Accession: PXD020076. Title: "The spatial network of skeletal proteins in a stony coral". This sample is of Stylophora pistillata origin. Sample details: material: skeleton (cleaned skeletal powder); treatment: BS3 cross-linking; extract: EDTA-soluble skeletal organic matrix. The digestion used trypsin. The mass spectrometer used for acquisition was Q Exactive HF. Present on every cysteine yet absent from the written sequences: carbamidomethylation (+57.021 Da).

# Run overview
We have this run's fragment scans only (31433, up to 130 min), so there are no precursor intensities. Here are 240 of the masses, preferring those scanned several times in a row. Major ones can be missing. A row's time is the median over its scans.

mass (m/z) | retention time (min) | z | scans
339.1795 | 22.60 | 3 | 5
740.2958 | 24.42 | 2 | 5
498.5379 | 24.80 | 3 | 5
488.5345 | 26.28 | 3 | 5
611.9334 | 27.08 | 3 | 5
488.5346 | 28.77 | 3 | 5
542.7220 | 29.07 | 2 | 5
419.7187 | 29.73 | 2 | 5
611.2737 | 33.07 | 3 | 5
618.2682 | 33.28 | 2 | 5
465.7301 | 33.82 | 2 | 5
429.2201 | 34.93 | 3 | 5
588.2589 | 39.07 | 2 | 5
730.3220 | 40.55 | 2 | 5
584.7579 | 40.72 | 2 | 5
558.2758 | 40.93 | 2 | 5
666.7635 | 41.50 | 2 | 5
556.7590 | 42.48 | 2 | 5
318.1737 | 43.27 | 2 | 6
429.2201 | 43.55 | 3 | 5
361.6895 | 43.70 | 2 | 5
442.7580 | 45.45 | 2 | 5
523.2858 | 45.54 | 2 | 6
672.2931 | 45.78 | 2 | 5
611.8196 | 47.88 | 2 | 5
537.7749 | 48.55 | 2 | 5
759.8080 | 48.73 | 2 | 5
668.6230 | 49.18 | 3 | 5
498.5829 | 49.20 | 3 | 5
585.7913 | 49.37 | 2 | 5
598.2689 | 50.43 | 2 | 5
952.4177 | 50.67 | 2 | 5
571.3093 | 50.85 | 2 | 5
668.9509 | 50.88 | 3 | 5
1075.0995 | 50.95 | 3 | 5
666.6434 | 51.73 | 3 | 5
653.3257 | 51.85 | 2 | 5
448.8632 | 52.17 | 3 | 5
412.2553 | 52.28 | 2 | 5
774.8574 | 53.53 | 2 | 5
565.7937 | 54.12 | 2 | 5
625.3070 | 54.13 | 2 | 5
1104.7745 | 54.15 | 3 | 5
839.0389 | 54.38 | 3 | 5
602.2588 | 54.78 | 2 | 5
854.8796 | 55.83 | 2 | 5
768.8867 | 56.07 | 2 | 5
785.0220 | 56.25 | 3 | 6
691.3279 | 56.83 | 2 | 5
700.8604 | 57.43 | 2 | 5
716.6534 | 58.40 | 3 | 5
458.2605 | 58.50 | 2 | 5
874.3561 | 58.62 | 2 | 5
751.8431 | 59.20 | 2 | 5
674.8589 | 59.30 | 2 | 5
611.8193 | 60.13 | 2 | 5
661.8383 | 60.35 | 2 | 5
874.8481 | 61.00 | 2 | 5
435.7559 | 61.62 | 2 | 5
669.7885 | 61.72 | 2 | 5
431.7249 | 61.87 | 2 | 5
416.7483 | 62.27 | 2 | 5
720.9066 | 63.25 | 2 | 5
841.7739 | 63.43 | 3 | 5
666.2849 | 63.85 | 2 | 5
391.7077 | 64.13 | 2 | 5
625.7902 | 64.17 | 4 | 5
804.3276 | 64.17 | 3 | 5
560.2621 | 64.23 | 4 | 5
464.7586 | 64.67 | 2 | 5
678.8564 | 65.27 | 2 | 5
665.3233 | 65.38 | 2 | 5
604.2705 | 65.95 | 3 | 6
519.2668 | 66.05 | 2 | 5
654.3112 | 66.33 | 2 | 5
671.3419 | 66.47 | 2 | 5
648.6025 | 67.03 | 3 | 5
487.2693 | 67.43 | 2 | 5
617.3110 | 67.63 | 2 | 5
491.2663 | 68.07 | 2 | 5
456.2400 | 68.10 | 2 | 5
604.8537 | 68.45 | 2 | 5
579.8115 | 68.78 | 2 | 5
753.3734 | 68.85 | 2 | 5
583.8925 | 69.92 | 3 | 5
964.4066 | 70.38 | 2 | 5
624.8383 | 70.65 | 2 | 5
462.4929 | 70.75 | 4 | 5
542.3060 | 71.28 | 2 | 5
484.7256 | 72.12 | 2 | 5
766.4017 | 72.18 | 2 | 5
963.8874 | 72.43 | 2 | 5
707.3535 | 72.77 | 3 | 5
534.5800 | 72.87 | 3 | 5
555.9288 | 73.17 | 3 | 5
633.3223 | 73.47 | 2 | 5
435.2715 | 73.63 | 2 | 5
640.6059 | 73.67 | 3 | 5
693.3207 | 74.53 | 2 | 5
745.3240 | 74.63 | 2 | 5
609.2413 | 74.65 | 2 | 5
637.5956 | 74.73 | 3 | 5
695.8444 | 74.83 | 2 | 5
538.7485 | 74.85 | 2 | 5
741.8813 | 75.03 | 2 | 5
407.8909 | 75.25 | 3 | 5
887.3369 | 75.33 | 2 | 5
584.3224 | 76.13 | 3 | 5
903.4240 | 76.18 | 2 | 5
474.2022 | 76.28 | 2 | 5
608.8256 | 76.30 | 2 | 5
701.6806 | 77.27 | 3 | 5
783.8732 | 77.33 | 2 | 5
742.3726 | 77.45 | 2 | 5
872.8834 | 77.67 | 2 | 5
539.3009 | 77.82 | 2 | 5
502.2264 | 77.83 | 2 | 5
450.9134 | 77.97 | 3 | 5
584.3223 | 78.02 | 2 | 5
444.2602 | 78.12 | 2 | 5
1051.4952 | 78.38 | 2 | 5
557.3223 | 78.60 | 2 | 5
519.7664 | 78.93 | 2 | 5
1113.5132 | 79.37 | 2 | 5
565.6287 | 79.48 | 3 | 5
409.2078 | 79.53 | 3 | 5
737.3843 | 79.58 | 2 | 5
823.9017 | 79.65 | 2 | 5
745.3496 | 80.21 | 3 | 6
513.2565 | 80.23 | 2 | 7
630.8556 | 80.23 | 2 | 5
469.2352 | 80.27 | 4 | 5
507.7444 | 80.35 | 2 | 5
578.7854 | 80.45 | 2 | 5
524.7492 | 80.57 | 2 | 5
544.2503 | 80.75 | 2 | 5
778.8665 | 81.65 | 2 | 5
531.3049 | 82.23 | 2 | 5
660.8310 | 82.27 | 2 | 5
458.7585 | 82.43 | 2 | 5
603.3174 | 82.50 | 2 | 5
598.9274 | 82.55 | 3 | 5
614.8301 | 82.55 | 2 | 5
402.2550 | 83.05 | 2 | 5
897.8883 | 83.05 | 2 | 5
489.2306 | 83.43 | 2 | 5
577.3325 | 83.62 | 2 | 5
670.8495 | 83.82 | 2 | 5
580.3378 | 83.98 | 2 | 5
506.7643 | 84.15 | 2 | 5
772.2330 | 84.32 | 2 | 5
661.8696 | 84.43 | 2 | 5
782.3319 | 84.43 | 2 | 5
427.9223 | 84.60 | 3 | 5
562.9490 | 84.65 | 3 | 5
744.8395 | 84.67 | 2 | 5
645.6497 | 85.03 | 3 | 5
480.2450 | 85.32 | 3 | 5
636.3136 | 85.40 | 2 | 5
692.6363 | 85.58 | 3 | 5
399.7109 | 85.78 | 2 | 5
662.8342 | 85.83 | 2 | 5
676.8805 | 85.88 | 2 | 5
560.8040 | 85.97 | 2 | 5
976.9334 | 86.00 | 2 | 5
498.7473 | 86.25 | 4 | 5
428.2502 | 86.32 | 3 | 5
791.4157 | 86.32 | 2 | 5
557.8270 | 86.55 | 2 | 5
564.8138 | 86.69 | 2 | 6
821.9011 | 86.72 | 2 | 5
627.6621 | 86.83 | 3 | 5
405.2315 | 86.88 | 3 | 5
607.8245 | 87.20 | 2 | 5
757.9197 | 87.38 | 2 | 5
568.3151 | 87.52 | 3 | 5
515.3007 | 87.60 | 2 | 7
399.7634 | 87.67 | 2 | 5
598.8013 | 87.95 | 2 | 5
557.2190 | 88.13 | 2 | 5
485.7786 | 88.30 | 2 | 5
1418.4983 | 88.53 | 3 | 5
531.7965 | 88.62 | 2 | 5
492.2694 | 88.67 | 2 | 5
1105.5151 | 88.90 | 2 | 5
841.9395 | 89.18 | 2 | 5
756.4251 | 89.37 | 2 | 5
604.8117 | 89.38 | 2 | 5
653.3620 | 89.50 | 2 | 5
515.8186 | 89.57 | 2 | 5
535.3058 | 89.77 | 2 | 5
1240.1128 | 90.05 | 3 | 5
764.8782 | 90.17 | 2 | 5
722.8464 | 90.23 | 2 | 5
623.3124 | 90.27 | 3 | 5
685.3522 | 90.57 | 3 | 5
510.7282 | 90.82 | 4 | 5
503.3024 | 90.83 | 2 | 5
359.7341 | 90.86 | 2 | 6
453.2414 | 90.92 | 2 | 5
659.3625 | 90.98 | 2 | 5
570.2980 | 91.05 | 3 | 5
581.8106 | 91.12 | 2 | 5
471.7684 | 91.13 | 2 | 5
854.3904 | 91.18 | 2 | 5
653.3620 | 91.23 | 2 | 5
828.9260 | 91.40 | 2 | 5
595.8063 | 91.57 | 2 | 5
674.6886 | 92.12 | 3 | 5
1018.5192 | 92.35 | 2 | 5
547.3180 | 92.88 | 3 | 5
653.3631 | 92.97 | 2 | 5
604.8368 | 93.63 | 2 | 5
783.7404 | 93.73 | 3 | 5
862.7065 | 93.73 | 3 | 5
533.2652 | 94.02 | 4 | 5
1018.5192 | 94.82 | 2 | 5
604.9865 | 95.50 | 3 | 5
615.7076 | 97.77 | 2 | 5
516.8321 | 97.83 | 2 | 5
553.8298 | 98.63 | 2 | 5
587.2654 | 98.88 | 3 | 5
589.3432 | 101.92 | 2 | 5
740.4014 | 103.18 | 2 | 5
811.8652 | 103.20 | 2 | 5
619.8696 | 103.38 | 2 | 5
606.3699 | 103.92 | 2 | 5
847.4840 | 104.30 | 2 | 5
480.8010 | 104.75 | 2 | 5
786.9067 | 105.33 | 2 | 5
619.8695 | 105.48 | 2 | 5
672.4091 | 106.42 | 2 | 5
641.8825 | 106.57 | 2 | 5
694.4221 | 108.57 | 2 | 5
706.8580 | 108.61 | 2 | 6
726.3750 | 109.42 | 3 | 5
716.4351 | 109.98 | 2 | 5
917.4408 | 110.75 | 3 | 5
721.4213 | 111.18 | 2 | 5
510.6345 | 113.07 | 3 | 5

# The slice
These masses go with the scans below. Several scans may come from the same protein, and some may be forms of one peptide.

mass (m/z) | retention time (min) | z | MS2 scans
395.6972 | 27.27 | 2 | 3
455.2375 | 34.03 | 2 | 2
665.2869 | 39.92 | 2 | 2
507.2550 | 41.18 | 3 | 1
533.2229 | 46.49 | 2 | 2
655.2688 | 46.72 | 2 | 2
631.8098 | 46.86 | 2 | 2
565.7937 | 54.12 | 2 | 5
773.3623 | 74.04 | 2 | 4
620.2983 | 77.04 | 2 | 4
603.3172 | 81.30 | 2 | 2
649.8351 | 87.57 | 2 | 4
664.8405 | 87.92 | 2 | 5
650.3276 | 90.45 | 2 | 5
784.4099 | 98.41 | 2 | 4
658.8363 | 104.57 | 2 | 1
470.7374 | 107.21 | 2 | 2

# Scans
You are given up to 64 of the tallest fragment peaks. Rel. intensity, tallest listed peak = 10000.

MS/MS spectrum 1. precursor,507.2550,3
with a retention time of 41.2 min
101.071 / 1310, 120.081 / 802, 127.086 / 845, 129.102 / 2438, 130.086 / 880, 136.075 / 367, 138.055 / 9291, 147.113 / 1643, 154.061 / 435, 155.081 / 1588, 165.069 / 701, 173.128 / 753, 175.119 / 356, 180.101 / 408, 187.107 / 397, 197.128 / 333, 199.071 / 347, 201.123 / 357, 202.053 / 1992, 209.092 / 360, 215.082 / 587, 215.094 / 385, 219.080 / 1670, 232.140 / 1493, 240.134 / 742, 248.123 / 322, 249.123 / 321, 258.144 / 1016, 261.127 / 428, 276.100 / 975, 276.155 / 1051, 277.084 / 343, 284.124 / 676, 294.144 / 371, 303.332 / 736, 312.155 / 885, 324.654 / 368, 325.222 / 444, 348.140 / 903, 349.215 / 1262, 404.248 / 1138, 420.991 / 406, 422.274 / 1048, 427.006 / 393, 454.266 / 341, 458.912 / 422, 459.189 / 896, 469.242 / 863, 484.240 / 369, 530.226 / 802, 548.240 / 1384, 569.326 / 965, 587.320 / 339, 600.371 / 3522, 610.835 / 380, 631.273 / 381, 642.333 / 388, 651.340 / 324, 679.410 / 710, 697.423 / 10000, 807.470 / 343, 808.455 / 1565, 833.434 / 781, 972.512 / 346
Suggested sequence: AM(+15.99)ESLM(+15.99)QPPVKEK
Probability: 99%
Ion assignments:
147.113	y1 +K
276.155	y2 +E
404.248	y3 +K
600.371	y5 +PV
697.423	y6 +P
349.215	y6²⁺
972.512	y8 +M(+15.99)Q
651.340	y11²⁺ +ESL
219.080	b2 +AM(+15.99)
548.240	b5 +ESL
129.102	y1-H2O
130.086	y1-NH3
258.144	y2-H2O
679.410	y6-H2O
807.470	y7-H2O
808.455	y7-NH3
642.333	y11-H2O²⁺
155.081	b2-CH4SO
284.124	b3-CH4SO
484.240	b5-CH4SO
530.226	b5-H2O
631.273	b6-CH4SO
173.128	internal SL-CO
197.128	internal PV
201.123	internal SL
261.127	internal LM(+15.99)
276.100	internal M(+15.99)Q
277.084	internal M(+15.99)E
325.222	internal PVK
422.274	internal PPVK
454.266	internal PVKE
101.071	imm. Q

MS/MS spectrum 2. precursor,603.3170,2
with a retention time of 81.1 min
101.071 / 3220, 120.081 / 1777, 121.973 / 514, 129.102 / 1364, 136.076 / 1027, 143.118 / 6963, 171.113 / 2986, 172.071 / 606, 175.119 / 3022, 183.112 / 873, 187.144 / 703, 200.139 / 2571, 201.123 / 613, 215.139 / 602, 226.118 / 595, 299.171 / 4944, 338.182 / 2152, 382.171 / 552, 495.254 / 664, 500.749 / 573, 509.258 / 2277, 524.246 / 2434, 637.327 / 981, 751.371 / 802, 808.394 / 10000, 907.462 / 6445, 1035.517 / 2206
Suggested sequence: GIQVGNLGEYR
Probability: 99%
Ion assignments:
175.119	y1 +R
338.182	y2 +Y
524.246	y4 +GE
637.327	y5 +L
751.371	y6 +N
808.394	y7 +G
907.462	y8 +V
1035.517	y9 +Q
171.113	b2 +GI
299.171	b3 +Q
509.258	y9-H2O²⁺
143.118	a2
172.071	internal GN
101.071	imm. Q
136.076	imm. Y

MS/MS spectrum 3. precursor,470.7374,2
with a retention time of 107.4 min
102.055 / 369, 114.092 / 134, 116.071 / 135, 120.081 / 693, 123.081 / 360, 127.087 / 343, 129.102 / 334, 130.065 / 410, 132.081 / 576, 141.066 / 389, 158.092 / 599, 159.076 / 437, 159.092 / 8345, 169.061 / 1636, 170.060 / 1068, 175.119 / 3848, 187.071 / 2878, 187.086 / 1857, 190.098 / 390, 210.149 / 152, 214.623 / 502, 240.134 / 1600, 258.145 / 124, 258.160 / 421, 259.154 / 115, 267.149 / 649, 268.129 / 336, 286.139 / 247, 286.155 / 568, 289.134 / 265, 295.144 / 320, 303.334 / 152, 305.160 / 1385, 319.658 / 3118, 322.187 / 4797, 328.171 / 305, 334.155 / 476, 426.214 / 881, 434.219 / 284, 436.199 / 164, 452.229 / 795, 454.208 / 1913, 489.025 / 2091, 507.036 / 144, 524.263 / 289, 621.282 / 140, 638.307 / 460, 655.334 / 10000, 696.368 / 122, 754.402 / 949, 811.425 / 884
Suggested sequence: EGVWFFR
Probability: 95%
Ion assignments:
175.119	y1 +R
322.187	y2 +F
655.334	y4 +WF
328.171	y4²⁺
754.402	y5 +V
811.425	y6 +G
187.071	b2 +EG
286.139	b3 +V
158.092	y1-NH3
305.160	y2-NH3
452.229	y3-NH3
638.307	y4-NH3
319.658	y4-NH3²⁺
169.061	b2-H2O
268.129	b3-H2O
454.208	b4-H2O
102.055	a1
159.076	a2
258.145	a3
258.160	internal VW-CO
267.149	internal FF-CO
286.155	internal VW
295.144	internal FF
334.155	internal WF
120.081	imm. F
159.092	imm. W

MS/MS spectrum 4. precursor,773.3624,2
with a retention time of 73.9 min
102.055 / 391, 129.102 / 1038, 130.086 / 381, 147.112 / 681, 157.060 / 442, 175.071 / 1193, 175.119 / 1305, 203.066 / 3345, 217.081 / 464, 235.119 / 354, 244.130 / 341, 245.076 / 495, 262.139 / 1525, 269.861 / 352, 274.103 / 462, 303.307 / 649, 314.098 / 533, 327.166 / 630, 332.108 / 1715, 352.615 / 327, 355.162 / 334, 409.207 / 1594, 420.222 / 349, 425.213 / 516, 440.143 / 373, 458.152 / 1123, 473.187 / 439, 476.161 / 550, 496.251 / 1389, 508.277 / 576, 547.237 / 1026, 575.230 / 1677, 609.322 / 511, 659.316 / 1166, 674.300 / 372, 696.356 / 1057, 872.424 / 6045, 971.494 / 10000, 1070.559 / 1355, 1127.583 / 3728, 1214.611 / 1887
Suggested sequence: SDESGVVVNYASYR
Probability: 99%
Ion assignments:
175.119	y1 +R
425.213	y3 +SY
496.251	y4 +A
659.316	y5 +Y
872.424	y7 +VN
971.494	y8 +V
1070.559	y9 +V
1127.583	y10 +G
1214.611	y11 +S
203.066	b2 +SD
332.108	b3 +E
476.161	b5 +SG
575.230	b6 +V
674.300	b7 +V
314.098	b3-H2O
458.152	b5-H2O
175.071	a2
547.237	a6
217.081	internal ES
244.130	internal SGV
245.076	internal DE
274.103	internal ESG
102.055	imm. E

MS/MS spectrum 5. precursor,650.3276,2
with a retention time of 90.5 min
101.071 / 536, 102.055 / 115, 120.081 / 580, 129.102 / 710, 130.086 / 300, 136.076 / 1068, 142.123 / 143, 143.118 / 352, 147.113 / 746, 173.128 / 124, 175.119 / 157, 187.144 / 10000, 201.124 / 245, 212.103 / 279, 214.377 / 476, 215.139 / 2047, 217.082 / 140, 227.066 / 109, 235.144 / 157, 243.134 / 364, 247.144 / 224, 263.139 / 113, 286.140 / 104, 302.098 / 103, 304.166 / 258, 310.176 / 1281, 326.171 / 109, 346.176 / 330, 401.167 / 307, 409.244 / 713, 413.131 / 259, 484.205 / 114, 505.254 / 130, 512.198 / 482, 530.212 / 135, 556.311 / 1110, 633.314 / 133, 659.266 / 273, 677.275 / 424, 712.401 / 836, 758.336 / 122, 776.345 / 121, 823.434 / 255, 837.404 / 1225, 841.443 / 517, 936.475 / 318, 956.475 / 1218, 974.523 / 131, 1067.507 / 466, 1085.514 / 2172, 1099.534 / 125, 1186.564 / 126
Suggested sequence: TLEN(+0.98)EGVFVYK
Probability: 99%
Ion assignments:
147.113	y1 +K
310.176	y2 +Y
409.244	y3 +V
556.311	y4 +F
712.401	y6 +GV
841.443	y7 +E
956.475	y8 +N(+0.98)
1085.514	y9 +E
215.139	b2 +TL
129.102	y1-H2O
130.086	y1-NH3
823.434	y7-H2O
1067.507	y9-H2O
326.171	b3-H2O
187.144	a2
235.144	internal VY-CO
243.134	internal LE
247.144	internal VF
263.139	internal VY
286.140	internal EGV
302.098	internal N(+0.98)EG
304.166	internal GVF
401.167	internal N(+0.98)EGV
102.055	imm. E
120.081	imm. F
136.076	imm. Y

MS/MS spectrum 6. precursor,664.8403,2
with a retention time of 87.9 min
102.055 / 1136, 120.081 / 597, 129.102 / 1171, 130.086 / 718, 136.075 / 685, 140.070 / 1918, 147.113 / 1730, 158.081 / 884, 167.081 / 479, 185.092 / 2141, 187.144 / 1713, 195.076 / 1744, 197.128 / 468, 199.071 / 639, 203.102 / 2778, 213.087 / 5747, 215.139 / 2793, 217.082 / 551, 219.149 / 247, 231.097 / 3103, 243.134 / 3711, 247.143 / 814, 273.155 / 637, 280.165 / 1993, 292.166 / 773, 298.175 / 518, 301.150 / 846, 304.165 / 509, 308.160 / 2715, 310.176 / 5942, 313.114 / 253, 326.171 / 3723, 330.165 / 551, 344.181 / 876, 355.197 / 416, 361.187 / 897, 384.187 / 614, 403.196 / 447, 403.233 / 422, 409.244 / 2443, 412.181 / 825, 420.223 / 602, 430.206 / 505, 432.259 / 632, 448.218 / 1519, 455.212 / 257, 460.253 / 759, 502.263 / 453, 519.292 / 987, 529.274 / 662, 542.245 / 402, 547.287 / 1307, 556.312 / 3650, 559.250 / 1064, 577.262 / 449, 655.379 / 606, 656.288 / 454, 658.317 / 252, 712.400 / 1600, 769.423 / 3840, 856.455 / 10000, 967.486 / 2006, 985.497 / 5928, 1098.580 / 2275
Suggested sequence: ETLESGGVFVYK
Probability: 99%
Ion assignments:
147.113	y1 +K
310.176	y2 +Y
409.244	y3 +V
556.312	y4 +F
655.379	y5 +V
712.400	y6 +G
769.423	y7 +G
856.455	y8 +S
985.497	y9 +E
1098.580	y10 +L
231.097	b2 +ET
344.181	b3 +L
129.102	y1-H2O
130.086	y1-NH3
292.166	y2-H2O
967.486	y9-H2O
213.087	b2-H2O
326.171	b3-H2O
455.212	b4-H2O
542.245	b5-H2O
656.288	b7-H2O
102.055	a1
203.102	a2
187.144	internal TL-CO
197.128	internal TL-H2O
199.071	internal ES-H2O
215.139	internal TL
217.082	internal ES
219.149	internal VF-CO
243.134	internal LE
247.143	internal VF
301.150	internal SGGV
304.165	internal GVF
330.165	internal LES
361.187	internal GGVF
403.233	internal GVFV
120.081	imm. F
136.075	imm. Y

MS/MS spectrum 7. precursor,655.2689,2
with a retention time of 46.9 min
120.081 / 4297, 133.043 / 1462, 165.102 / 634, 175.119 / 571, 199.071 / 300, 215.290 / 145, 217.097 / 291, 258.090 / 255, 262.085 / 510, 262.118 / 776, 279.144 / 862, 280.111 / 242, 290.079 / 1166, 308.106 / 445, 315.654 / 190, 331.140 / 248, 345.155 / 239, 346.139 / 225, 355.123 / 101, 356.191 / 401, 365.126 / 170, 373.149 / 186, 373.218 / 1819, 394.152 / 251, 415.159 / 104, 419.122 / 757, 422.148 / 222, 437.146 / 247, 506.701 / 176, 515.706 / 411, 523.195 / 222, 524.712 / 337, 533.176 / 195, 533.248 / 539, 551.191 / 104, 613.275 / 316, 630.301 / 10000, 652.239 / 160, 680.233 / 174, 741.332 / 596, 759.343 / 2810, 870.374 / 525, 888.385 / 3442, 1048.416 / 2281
Suggested sequence: GGFCEEPCPTR
Probability: 99%
Ion assignments:
175.119	y1 +R
373.218	y3 +PT
533.248	y4 +C
630.301	y5 +P
315.654	y5²⁺
759.343	y6 +E
888.385	y7 +E
1048.416	y8 +C
524.712	y8²⁺
262.118	b3 +GGF
422.148	b4 +C
551.191	b5 +E
680.233	b6 +E
356.191	y3-NH3
613.275	y5-NH3
741.332	y6-H2O
870.374	y7-H2O
515.706	y8-H2O²⁺
533.176	b5-H2O
394.152	a4
523.195	a5
652.239	a6
258.090	internal PC
262.085	internal CE-CO
280.111	internal FC-CO
290.079	internal CE
308.106	internal FC
365.126	internal GFC
419.122	internal CEE
437.146	internal FCE
120.081	imm. F
133.043	imm. C(cam)

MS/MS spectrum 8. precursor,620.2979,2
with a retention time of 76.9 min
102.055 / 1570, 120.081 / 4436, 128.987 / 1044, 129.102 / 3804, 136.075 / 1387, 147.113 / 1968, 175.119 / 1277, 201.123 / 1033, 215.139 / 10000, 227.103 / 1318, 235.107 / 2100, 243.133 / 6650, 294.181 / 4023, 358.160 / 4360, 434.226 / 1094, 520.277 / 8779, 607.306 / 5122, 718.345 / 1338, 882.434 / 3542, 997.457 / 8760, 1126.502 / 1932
Suggested sequence: IEDFQSPEFK
Probability: 99%
Ion assignments:
147.113	y1 +K
294.181	y2 +F
520.277	y4 +PE
607.306	y5 +S
882.434	y7 +FQ
997.457	y8 +D
1126.502	y9 +E
243.133	b2 +IE
358.160	b3 +D
129.102	y1-H2O
718.345	y6-NH3
215.139	a2
227.103	internal PE
102.055	imm. E
120.081	imm. F

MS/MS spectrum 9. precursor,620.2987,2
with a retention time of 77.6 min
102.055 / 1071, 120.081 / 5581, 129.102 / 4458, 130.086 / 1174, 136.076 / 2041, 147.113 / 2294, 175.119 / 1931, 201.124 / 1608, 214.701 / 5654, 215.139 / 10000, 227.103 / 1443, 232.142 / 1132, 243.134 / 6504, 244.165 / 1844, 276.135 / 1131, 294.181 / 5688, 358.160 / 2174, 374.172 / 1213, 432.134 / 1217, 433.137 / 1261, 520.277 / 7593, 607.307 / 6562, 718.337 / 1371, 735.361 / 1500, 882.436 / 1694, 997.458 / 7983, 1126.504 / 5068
Same precursor as scan 8. The peaks in common include scan 8's b3, y1, y2, y4, y5, y7, y8 and y9.
Suggested sequence: IEDFQSPEFK
Probability: 99%
Ion assignments:
147.113	y1 +K
294.181	y2 +F
520.277	y4 +PE
607.307	y5 +S
735.361	y6 +Q
882.436	y7 +F
997.458	y8 +D
1126.504	y9 +E
243.134	b2 +IE
358.160	b3 +D
129.102	y1-H2O
130.086	y1-NH3
718.337	y6-NH3
215.139	a2
227.103	internal PE
276.135	internal FQ
374.172	internal PEF
102.055	imm. E
120.081	imm. F

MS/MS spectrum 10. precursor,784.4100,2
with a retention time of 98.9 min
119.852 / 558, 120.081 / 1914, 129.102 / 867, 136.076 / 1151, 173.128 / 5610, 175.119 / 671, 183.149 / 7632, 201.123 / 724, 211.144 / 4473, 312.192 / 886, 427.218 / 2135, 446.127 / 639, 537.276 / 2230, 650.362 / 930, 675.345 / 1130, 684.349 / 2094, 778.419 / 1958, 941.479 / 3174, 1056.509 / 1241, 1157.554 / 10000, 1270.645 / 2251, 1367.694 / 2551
Suggested sequence: TVPITDYQLSQFR
Probability: 99%
Ion assignments:
175.119	y1 +R
537.276	y4 +SQF
650.362	y5 +L
778.419	y6 +Q
941.479	y7 +Y
1056.509	y8 +D
1157.554	y9 +T
1270.645	y10 +I
1367.694	y11 +P
684.349	y11²⁺
201.123	b2 +TV
675.345	y11-H2O²⁺
173.128	a2
183.149	internal PI-CO
211.144	internal PI
312.192	internal PIT
427.218	internal PITD
120.081	imm. F
136.076	imm. Y

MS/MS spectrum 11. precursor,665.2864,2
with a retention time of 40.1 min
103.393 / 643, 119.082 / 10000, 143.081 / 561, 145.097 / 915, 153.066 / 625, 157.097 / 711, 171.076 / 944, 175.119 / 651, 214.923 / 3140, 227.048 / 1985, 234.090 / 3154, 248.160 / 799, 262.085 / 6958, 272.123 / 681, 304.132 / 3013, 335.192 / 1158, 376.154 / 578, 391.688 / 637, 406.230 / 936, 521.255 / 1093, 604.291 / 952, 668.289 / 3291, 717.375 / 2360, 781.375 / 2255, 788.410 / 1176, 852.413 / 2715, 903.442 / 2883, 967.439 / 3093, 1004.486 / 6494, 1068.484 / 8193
Suggested sequence: TCTDALM(+15.99)DASTK
Probability: 99%
Ion assignments:
248.160	y2 +TK
335.192	y3 +S
406.230	y4 +A
521.255	y5 +D
668.289	y6 +M(+15.99)
781.375	y7 +L
852.413	y8 +A
967.439	y9 +D
1068.484	y10 +T
262.085	b2 +TC
604.291	y6-CH4SO
717.375	y7-CH4SO
788.410	y8-CH4SO
903.442	y9-CH4SO
1004.486	y10-CH4SO
234.090	a2
376.154	internal LM(+15.99)D

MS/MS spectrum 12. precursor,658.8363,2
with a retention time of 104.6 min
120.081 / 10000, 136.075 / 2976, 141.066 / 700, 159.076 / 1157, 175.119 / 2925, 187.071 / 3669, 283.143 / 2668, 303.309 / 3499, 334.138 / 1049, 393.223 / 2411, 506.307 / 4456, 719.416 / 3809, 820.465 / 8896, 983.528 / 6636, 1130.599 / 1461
Suggested sequence: GEFYTNVLFAR
Probability: 99%
Ion assignments:
175.119	y1 +R
393.223	y3 +FA
506.307	y4 +L
719.416	y6 +NV
820.465	y7 +T
983.528	y8 +Y
1130.599	y9 +F
187.071	b2 +GE
334.138	b3 +F
159.076	a2
120.081	imm. F
136.075	imm. Y

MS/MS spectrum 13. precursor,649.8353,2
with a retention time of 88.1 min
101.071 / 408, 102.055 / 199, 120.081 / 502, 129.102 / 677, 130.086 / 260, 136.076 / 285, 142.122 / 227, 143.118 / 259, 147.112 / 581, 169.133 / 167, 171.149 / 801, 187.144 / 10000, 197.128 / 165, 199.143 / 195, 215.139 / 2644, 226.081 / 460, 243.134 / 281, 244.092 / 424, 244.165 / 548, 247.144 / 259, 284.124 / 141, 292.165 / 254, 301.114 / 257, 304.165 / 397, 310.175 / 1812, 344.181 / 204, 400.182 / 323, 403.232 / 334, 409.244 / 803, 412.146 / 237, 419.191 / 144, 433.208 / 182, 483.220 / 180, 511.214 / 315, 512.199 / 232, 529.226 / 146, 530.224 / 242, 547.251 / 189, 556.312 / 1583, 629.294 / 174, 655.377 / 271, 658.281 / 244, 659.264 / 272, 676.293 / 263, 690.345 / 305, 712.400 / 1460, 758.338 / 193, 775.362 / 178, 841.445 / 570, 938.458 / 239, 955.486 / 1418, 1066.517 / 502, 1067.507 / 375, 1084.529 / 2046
Relative to scan 5, this peptide measures about 0.98 Da lighter. Recurring here: that scan's b2, y1, y2, y3, y4, y6 and y7. Moved by the same mass: scan 5's y8 to 955.486, y9 to 1084.529.
Suggested sequence: TLENEGVFVYK
Probability: 99%
Ion assignments:
147.112	y1 +K
310.175	y2 +Y
409.244	y3 +V
556.312	y4 +F
655.377	y5 +V
712.400	y6 +G
841.445	y7 +E
955.486	y8 +N
1084.529	y9 +E
215.139	b2 +TL
344.181	b3 +E
129.102	y1-H2O
130.086	y1-NH3
292.165	y2-H2O
938.458	y8-NH3
1066.517	y9-H2O
1067.507	y9-NH3
197.128	b2-H2O
187.144	a2
226.081	internal EN-H2O
243.134	internal LE
244.092	internal EN
247.144	internal VF
301.114	internal NEG
304.165	internal GVF
400.182	internal NEGV
403.232	internal GVFV
433.208	internal EGVF
102.055	imm. E
120.081	imm. F
136.076	imm. Y

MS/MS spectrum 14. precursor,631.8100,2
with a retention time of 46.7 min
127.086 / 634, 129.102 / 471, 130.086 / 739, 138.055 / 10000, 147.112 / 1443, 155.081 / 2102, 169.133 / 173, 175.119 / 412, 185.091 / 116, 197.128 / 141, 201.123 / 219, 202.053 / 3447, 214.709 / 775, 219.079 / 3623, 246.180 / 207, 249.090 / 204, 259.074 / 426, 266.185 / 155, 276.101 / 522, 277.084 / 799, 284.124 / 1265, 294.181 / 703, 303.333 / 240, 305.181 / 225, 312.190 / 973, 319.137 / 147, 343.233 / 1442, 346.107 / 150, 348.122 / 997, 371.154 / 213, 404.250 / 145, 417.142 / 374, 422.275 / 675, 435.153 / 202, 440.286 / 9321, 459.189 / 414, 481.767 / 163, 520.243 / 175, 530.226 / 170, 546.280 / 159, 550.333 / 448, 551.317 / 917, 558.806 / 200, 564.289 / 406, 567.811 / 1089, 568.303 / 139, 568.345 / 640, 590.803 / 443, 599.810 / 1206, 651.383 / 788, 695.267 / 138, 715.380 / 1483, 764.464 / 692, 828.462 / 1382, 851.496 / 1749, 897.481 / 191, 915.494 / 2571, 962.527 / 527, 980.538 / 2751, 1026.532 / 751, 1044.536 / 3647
Relative to scan 1, the neutral mass is about 257.14 Da lighter. Shared peaks include scan 1's b2 and y1. Moved by the same mass: scan 1's y5 to 343.233 (y3 here), y6 to 440.286 (y4 here), y8 to 715.380 (y6 here).
Suggested sequence: AM(+15.99)ESLM(+15.99)QPPVK
Probability: 99%
Ion assignments:
147.112	y1 +K
246.180	y2 +V
343.233	y3 +P
440.286	y4 +P
568.345	y5 +Q
715.380	y6 +M(+15.99)
828.462	y7 +L
915.494	y8 +S
1044.536	y9 +E
219.079	b2 +AM(+15.99)
348.122	b3 +E
435.153	b4 +S
695.267	b6 +LM(+15.99)
129.102	y1-H2O
130.086	y1-NH3
422.275	y4-H2O
551.317	y5-NH3
651.383	y6-CH4SO
764.464	y7-CH4SO
851.496	y8-CH4SO
897.481	y8-H2O
980.538	y9-CH4SO
1026.532	y9-H2O
155.081	b2-CH4SO
284.124	b3-CH4SO
371.154	b4-CH4SO
417.142	b4-H2O
530.226	b5-H2O
599.810	precursor-CH4SO²⁺
169.133	internal PV-CO
197.128	internal PV
201.123	internal SL
249.090	internal M(+15.99)E-CO
259.074	internal M(+15.99)E-H2O
276.101	internal M(+15.99)Q
277.084	internal M(+15.99)E
294.181	internal PPV

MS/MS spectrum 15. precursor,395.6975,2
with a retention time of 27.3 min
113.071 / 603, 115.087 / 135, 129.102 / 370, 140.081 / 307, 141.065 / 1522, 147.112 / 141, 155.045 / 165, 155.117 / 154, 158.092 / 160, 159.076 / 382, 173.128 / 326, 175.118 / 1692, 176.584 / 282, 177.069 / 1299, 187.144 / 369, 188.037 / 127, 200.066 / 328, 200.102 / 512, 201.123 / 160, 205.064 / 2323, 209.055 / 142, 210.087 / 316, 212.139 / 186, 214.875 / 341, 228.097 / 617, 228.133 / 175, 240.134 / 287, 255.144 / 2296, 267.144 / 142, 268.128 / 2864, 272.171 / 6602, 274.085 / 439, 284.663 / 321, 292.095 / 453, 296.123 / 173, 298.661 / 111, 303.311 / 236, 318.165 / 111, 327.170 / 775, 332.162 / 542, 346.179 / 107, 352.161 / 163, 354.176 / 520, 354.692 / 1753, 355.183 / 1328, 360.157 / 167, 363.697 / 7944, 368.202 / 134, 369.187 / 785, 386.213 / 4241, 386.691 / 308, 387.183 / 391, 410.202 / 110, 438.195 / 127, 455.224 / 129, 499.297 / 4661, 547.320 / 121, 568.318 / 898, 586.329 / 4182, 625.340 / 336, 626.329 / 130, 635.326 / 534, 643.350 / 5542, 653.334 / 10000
Suggested sequence: M(+15.99)GSLNPR
Probability: 99%
Ion assignments:
175.118	y1 +R
272.171	y2 +P
386.213	y3 +N
499.297	y4 +L
586.329	y5 +S
643.350	y6 +G
205.064	b2 +M(+15.99)G
292.095	b3 +S
158.092	y1-NH3
255.144	y2-NH3
368.202	y3-H2O
369.187	y3-NH3
568.318	y5-H2O
284.663	y5-H2O²⁺
625.340	y6-H2O
626.329	y6-NH3
141.065	b2-CH4SO
228.097	b3-CH4SO
274.085	b3-H2O
455.224	b5-CH4SO
177.069	a2
363.697	precursor-CH4SO²⁺
386.691	precursor-H2O²⁺
387.183	precursor-NH3²⁺
173.128	internal SL-CO
201.123	internal SL
228.133	internal LN

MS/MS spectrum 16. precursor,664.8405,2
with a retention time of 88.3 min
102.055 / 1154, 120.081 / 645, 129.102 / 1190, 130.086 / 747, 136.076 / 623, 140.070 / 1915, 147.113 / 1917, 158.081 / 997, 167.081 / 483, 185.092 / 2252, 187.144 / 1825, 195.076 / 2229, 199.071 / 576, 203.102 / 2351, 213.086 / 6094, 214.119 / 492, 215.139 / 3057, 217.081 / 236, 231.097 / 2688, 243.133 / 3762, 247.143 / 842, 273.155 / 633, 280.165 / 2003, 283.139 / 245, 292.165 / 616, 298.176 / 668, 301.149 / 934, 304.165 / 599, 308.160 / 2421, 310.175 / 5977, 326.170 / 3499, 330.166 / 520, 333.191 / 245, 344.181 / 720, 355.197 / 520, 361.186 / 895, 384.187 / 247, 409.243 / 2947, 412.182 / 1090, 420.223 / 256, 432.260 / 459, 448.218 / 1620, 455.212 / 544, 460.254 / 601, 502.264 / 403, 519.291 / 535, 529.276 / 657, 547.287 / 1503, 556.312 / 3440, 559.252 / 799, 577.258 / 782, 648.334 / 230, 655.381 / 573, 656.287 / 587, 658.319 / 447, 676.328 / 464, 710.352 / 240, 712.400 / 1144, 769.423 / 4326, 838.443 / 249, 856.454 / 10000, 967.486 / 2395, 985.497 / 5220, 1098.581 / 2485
Same precursor as scan 6 and at about the same time. The peaks in common include that scan's y3, y4, y5, y6, y7, y8, y9 and y10.
Suggested sequence: ETLESGGVFVYK
Probability: 99%
Ion assignments:
147.113	y1 +K
310.175	y2 +Y
409.243	y3 +V
556.312	y4 +F
655.381	y5 +V
712.400	y6 +G
769.423	y7 +G
856.454	y8 +S
985.497	y9 +E
1098.581	y10 +L
231.097	b2 +ET
344.181	b3 +L
129.102	y1-H2O
130.086	y1-NH3
292.165	y2-H2O
838.443	y8-H2O
967.486	y9-H2O
213.086	b2-H2O
326.170	b3-H2O
455.212	b4-H2O
656.287	b7-H2O
102.055	a1
203.102	a2
187.144	internal TL-CO
199.071	internal ES-H2O
214.119	internal GGV
215.139	internal TL
217.081	internal ES
243.133	internal LE
247.143	internal VF
301.149	internal SGGV
304.165	internal GVF
330.166	internal LES
361.186	internal GGVF
120.081	imm. F
136.076	imm. Y

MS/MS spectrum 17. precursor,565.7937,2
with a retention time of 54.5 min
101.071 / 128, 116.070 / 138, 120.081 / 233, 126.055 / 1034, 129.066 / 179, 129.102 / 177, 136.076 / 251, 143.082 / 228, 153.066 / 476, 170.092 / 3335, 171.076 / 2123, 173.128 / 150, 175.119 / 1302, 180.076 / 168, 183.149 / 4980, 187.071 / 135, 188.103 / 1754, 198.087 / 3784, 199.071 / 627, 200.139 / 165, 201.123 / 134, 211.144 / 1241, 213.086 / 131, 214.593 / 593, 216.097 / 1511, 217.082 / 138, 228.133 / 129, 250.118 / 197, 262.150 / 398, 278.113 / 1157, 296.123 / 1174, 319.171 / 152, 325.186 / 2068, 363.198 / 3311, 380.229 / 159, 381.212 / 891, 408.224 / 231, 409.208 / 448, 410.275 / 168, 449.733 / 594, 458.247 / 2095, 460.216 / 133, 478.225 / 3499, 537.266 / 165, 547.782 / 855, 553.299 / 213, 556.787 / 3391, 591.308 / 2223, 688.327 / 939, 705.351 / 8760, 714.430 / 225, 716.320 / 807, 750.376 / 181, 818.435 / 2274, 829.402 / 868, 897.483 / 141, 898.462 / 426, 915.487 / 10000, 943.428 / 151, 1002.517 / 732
Suggested sequence: QSPINIDTSR
Probability: 99%
Ion assignments:
175.119	y1 +R
262.150	y2 +S
363.198	y3 +T
478.225	y4 +D
591.308	y5 +I
705.351	y6 +N
818.435	y7 +I
915.487	y8 +P
458.247	y8²⁺
1002.517	y9 +S
216.097	b2 +QS
460.216	y4-H2O
688.327	y6-NH3
897.483	y8-H2O
898.462	y8-NH3
449.733	y8-NH3²⁺
198.087	b2-H2O
199.071	b2-NH3
296.123	b3-NH3
408.224	b4-H2O
409.208	b4-NH3
750.376	b7-H2O
101.071	a1
188.103	a2
556.787	precursor-H2O²⁺
183.149	internal PI-CO
200.139	internal IN-CO
211.144	internal PI
217.082	internal DT
228.133	internal IN
325.186	internal PIN
553.299	internal PINID

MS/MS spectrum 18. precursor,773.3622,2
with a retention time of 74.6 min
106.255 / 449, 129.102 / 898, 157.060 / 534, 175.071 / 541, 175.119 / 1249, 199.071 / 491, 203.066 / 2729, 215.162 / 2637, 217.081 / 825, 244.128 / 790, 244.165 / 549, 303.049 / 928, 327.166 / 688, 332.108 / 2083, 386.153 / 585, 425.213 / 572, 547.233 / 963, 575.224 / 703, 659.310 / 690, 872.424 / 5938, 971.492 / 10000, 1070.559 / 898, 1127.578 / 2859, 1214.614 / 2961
Same precursor as scan 4. Shared peaks include that scan's y1, y3, y5, y7, y8, y9, y10 and y11.
Suggested sequence: SDESGVVVNYASYR
Probability: 99%
Ion assignments:
175.119	y1 +R
425.213	y3 +SY
659.310	y5 +YA
872.424	y7 +VN
971.492	y8 +V
1070.559	y9 +V
1127.578	y10 +G
1214.614	y11 +S
203.066	b2 +SD
332.108	b3 +E
575.224	b6 +SGV
175.071	a2
547.233	a6
199.071	internal ES-H2O
217.081	internal ES
244.128	internal SGV

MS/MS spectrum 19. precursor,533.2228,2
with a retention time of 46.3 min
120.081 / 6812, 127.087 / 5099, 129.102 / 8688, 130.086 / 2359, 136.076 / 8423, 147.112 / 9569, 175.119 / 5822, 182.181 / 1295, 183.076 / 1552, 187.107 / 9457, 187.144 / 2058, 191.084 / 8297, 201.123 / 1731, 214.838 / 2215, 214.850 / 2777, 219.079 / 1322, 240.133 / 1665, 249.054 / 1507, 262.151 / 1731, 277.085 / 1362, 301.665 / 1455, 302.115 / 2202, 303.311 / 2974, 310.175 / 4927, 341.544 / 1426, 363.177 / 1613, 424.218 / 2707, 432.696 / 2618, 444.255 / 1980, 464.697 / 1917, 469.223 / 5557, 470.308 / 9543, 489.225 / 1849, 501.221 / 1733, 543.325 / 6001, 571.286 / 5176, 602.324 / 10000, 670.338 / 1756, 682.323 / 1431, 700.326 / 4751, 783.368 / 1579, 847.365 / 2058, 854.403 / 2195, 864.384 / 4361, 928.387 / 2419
Suggested sequence: M(+15.99)AM(+15.99)EFNYK
Probability: 99%
Ion assignments:
147.112	y1 +K
310.175	y2 +Y
424.218	y3 +N
571.286	y4 +F
700.326	y5 +E
847.365	y6 +M(+15.99)
219.079	b2 +M(+15.99)A
129.102	y1-H2O
130.086	y1-NH3
682.323	y5-H2O
783.368	y6-CH4SO
854.403	y7-CH4SO
302.115	b3-CH4SO
191.084	a2
501.221	precursor-CH4SO²⁺
120.081	imm. F
136.076	imm. Y

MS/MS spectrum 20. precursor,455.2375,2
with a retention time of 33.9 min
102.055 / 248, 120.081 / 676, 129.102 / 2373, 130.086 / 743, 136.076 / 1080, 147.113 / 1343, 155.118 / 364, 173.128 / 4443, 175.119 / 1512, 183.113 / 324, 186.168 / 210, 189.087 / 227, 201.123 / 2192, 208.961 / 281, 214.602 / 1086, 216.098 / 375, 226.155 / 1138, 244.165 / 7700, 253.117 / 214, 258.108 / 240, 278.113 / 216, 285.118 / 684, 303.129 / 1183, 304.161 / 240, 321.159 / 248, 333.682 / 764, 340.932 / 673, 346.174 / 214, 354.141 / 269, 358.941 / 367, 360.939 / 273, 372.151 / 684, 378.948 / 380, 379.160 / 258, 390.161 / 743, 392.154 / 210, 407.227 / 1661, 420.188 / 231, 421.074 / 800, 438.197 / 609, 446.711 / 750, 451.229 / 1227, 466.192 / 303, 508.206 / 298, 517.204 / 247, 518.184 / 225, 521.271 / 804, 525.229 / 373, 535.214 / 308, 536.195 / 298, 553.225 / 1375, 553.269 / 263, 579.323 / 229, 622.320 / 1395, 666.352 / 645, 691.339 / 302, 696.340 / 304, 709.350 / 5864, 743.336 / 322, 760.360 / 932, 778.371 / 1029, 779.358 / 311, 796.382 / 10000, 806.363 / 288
Suggested sequence: ISSTNYPK
Probability: 99%
Ion assignments:
147.113	y1 +K
244.165	y2 +P
407.227	y3 +Y
521.271	y4 +N
622.320	y5 +T
709.350	y6 +S
796.382	y7 +S
201.123	b2 +IS
129.102	y1-H2O
130.086	y1-NH3
226.155	y2-H2O
691.339	y6-H2O
346.174	y6-H2O²⁺
778.371	y7-H2O
779.358	y7-NH3
183.113	b2-H2O
173.128	a2
189.087	internal ST
216.098	internal TN
278.113	internal NY
285.118	internal STN-H2O
303.129	internal STN
379.160	internal TNY
390.161	internal SSTN
466.192	internal STNY
136.076	imm. Y

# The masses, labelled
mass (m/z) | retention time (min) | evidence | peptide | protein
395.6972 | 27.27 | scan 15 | M(+15.99)GSLNPR | Major yolk protein (A0A2B4SFK3)
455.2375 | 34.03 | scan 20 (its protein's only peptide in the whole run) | ISSTNYPK | MUC4 (rests on one peptide)
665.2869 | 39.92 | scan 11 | TCTDALM(+15.99)DASTK | Major yolk protein (A0A2B4SFK3)
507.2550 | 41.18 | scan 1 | AM(+15.99)ESLM(+15.99)QPPVKEK | a variant or close relative of Major yolk protein (A0A2B4SFK3)
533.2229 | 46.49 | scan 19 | M(+15.99)AM(+15.99)EFNYK | Major yolk protein (A0A2B4SFK3)
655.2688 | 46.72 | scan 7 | GGFCEEPCPTR | HMCN1
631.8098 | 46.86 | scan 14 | AM(+15.99)ESLM(+15.99)QPPVK | a variant or close relative of Major yolk protein (A0A2B4SFK3)
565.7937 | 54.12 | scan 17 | QSPINIDTSR | CA16
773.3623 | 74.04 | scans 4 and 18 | SDESGVVVNYASYR | enpp4
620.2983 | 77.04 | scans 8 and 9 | IEDFQSPEFK | Major yolk protein (A0A2B4SFK3)
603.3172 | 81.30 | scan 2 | GIQVGNLGEYR | HMCN1
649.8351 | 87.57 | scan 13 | TLENEGVFVYK | HMCN1
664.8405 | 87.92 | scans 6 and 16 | ETLESGGVFVYK | HMCN1
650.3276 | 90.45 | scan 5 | TLEN(+0.98)EGVFVYK | HMCN1
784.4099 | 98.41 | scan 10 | TVPITDYQLSQFR | CA16
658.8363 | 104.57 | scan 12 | GEFYTNVLFAR | Major yolk protein (A0A2B4SFK3)
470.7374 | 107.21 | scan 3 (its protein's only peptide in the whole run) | EGVWFFR | Sushi domain-containing protein (M1TA67) (rests on one peptide)

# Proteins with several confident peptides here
- Scans 1, 8, 9, 11, 12, 14, 15 and 19: 7 peptides of Major yolk protein (2, A0A2B4SFK3) or of its close relatives.
- Scans 2, 5, 6, 7, 13 and 16: 4 peptides of Hemicentin-1 (HMCN1, A0A2B4S520). These scans cover residues 794-804, 1195-1206, 1441-1451 and 1471-1481 of its 1635 residues.
- Scans 10 and 17: 2 peptides of Alpha carbonic anhydrase 16 (CA16, A0A1B0Y5I0). These scans cover residues 55-64 and 245-257 of its 290 residues.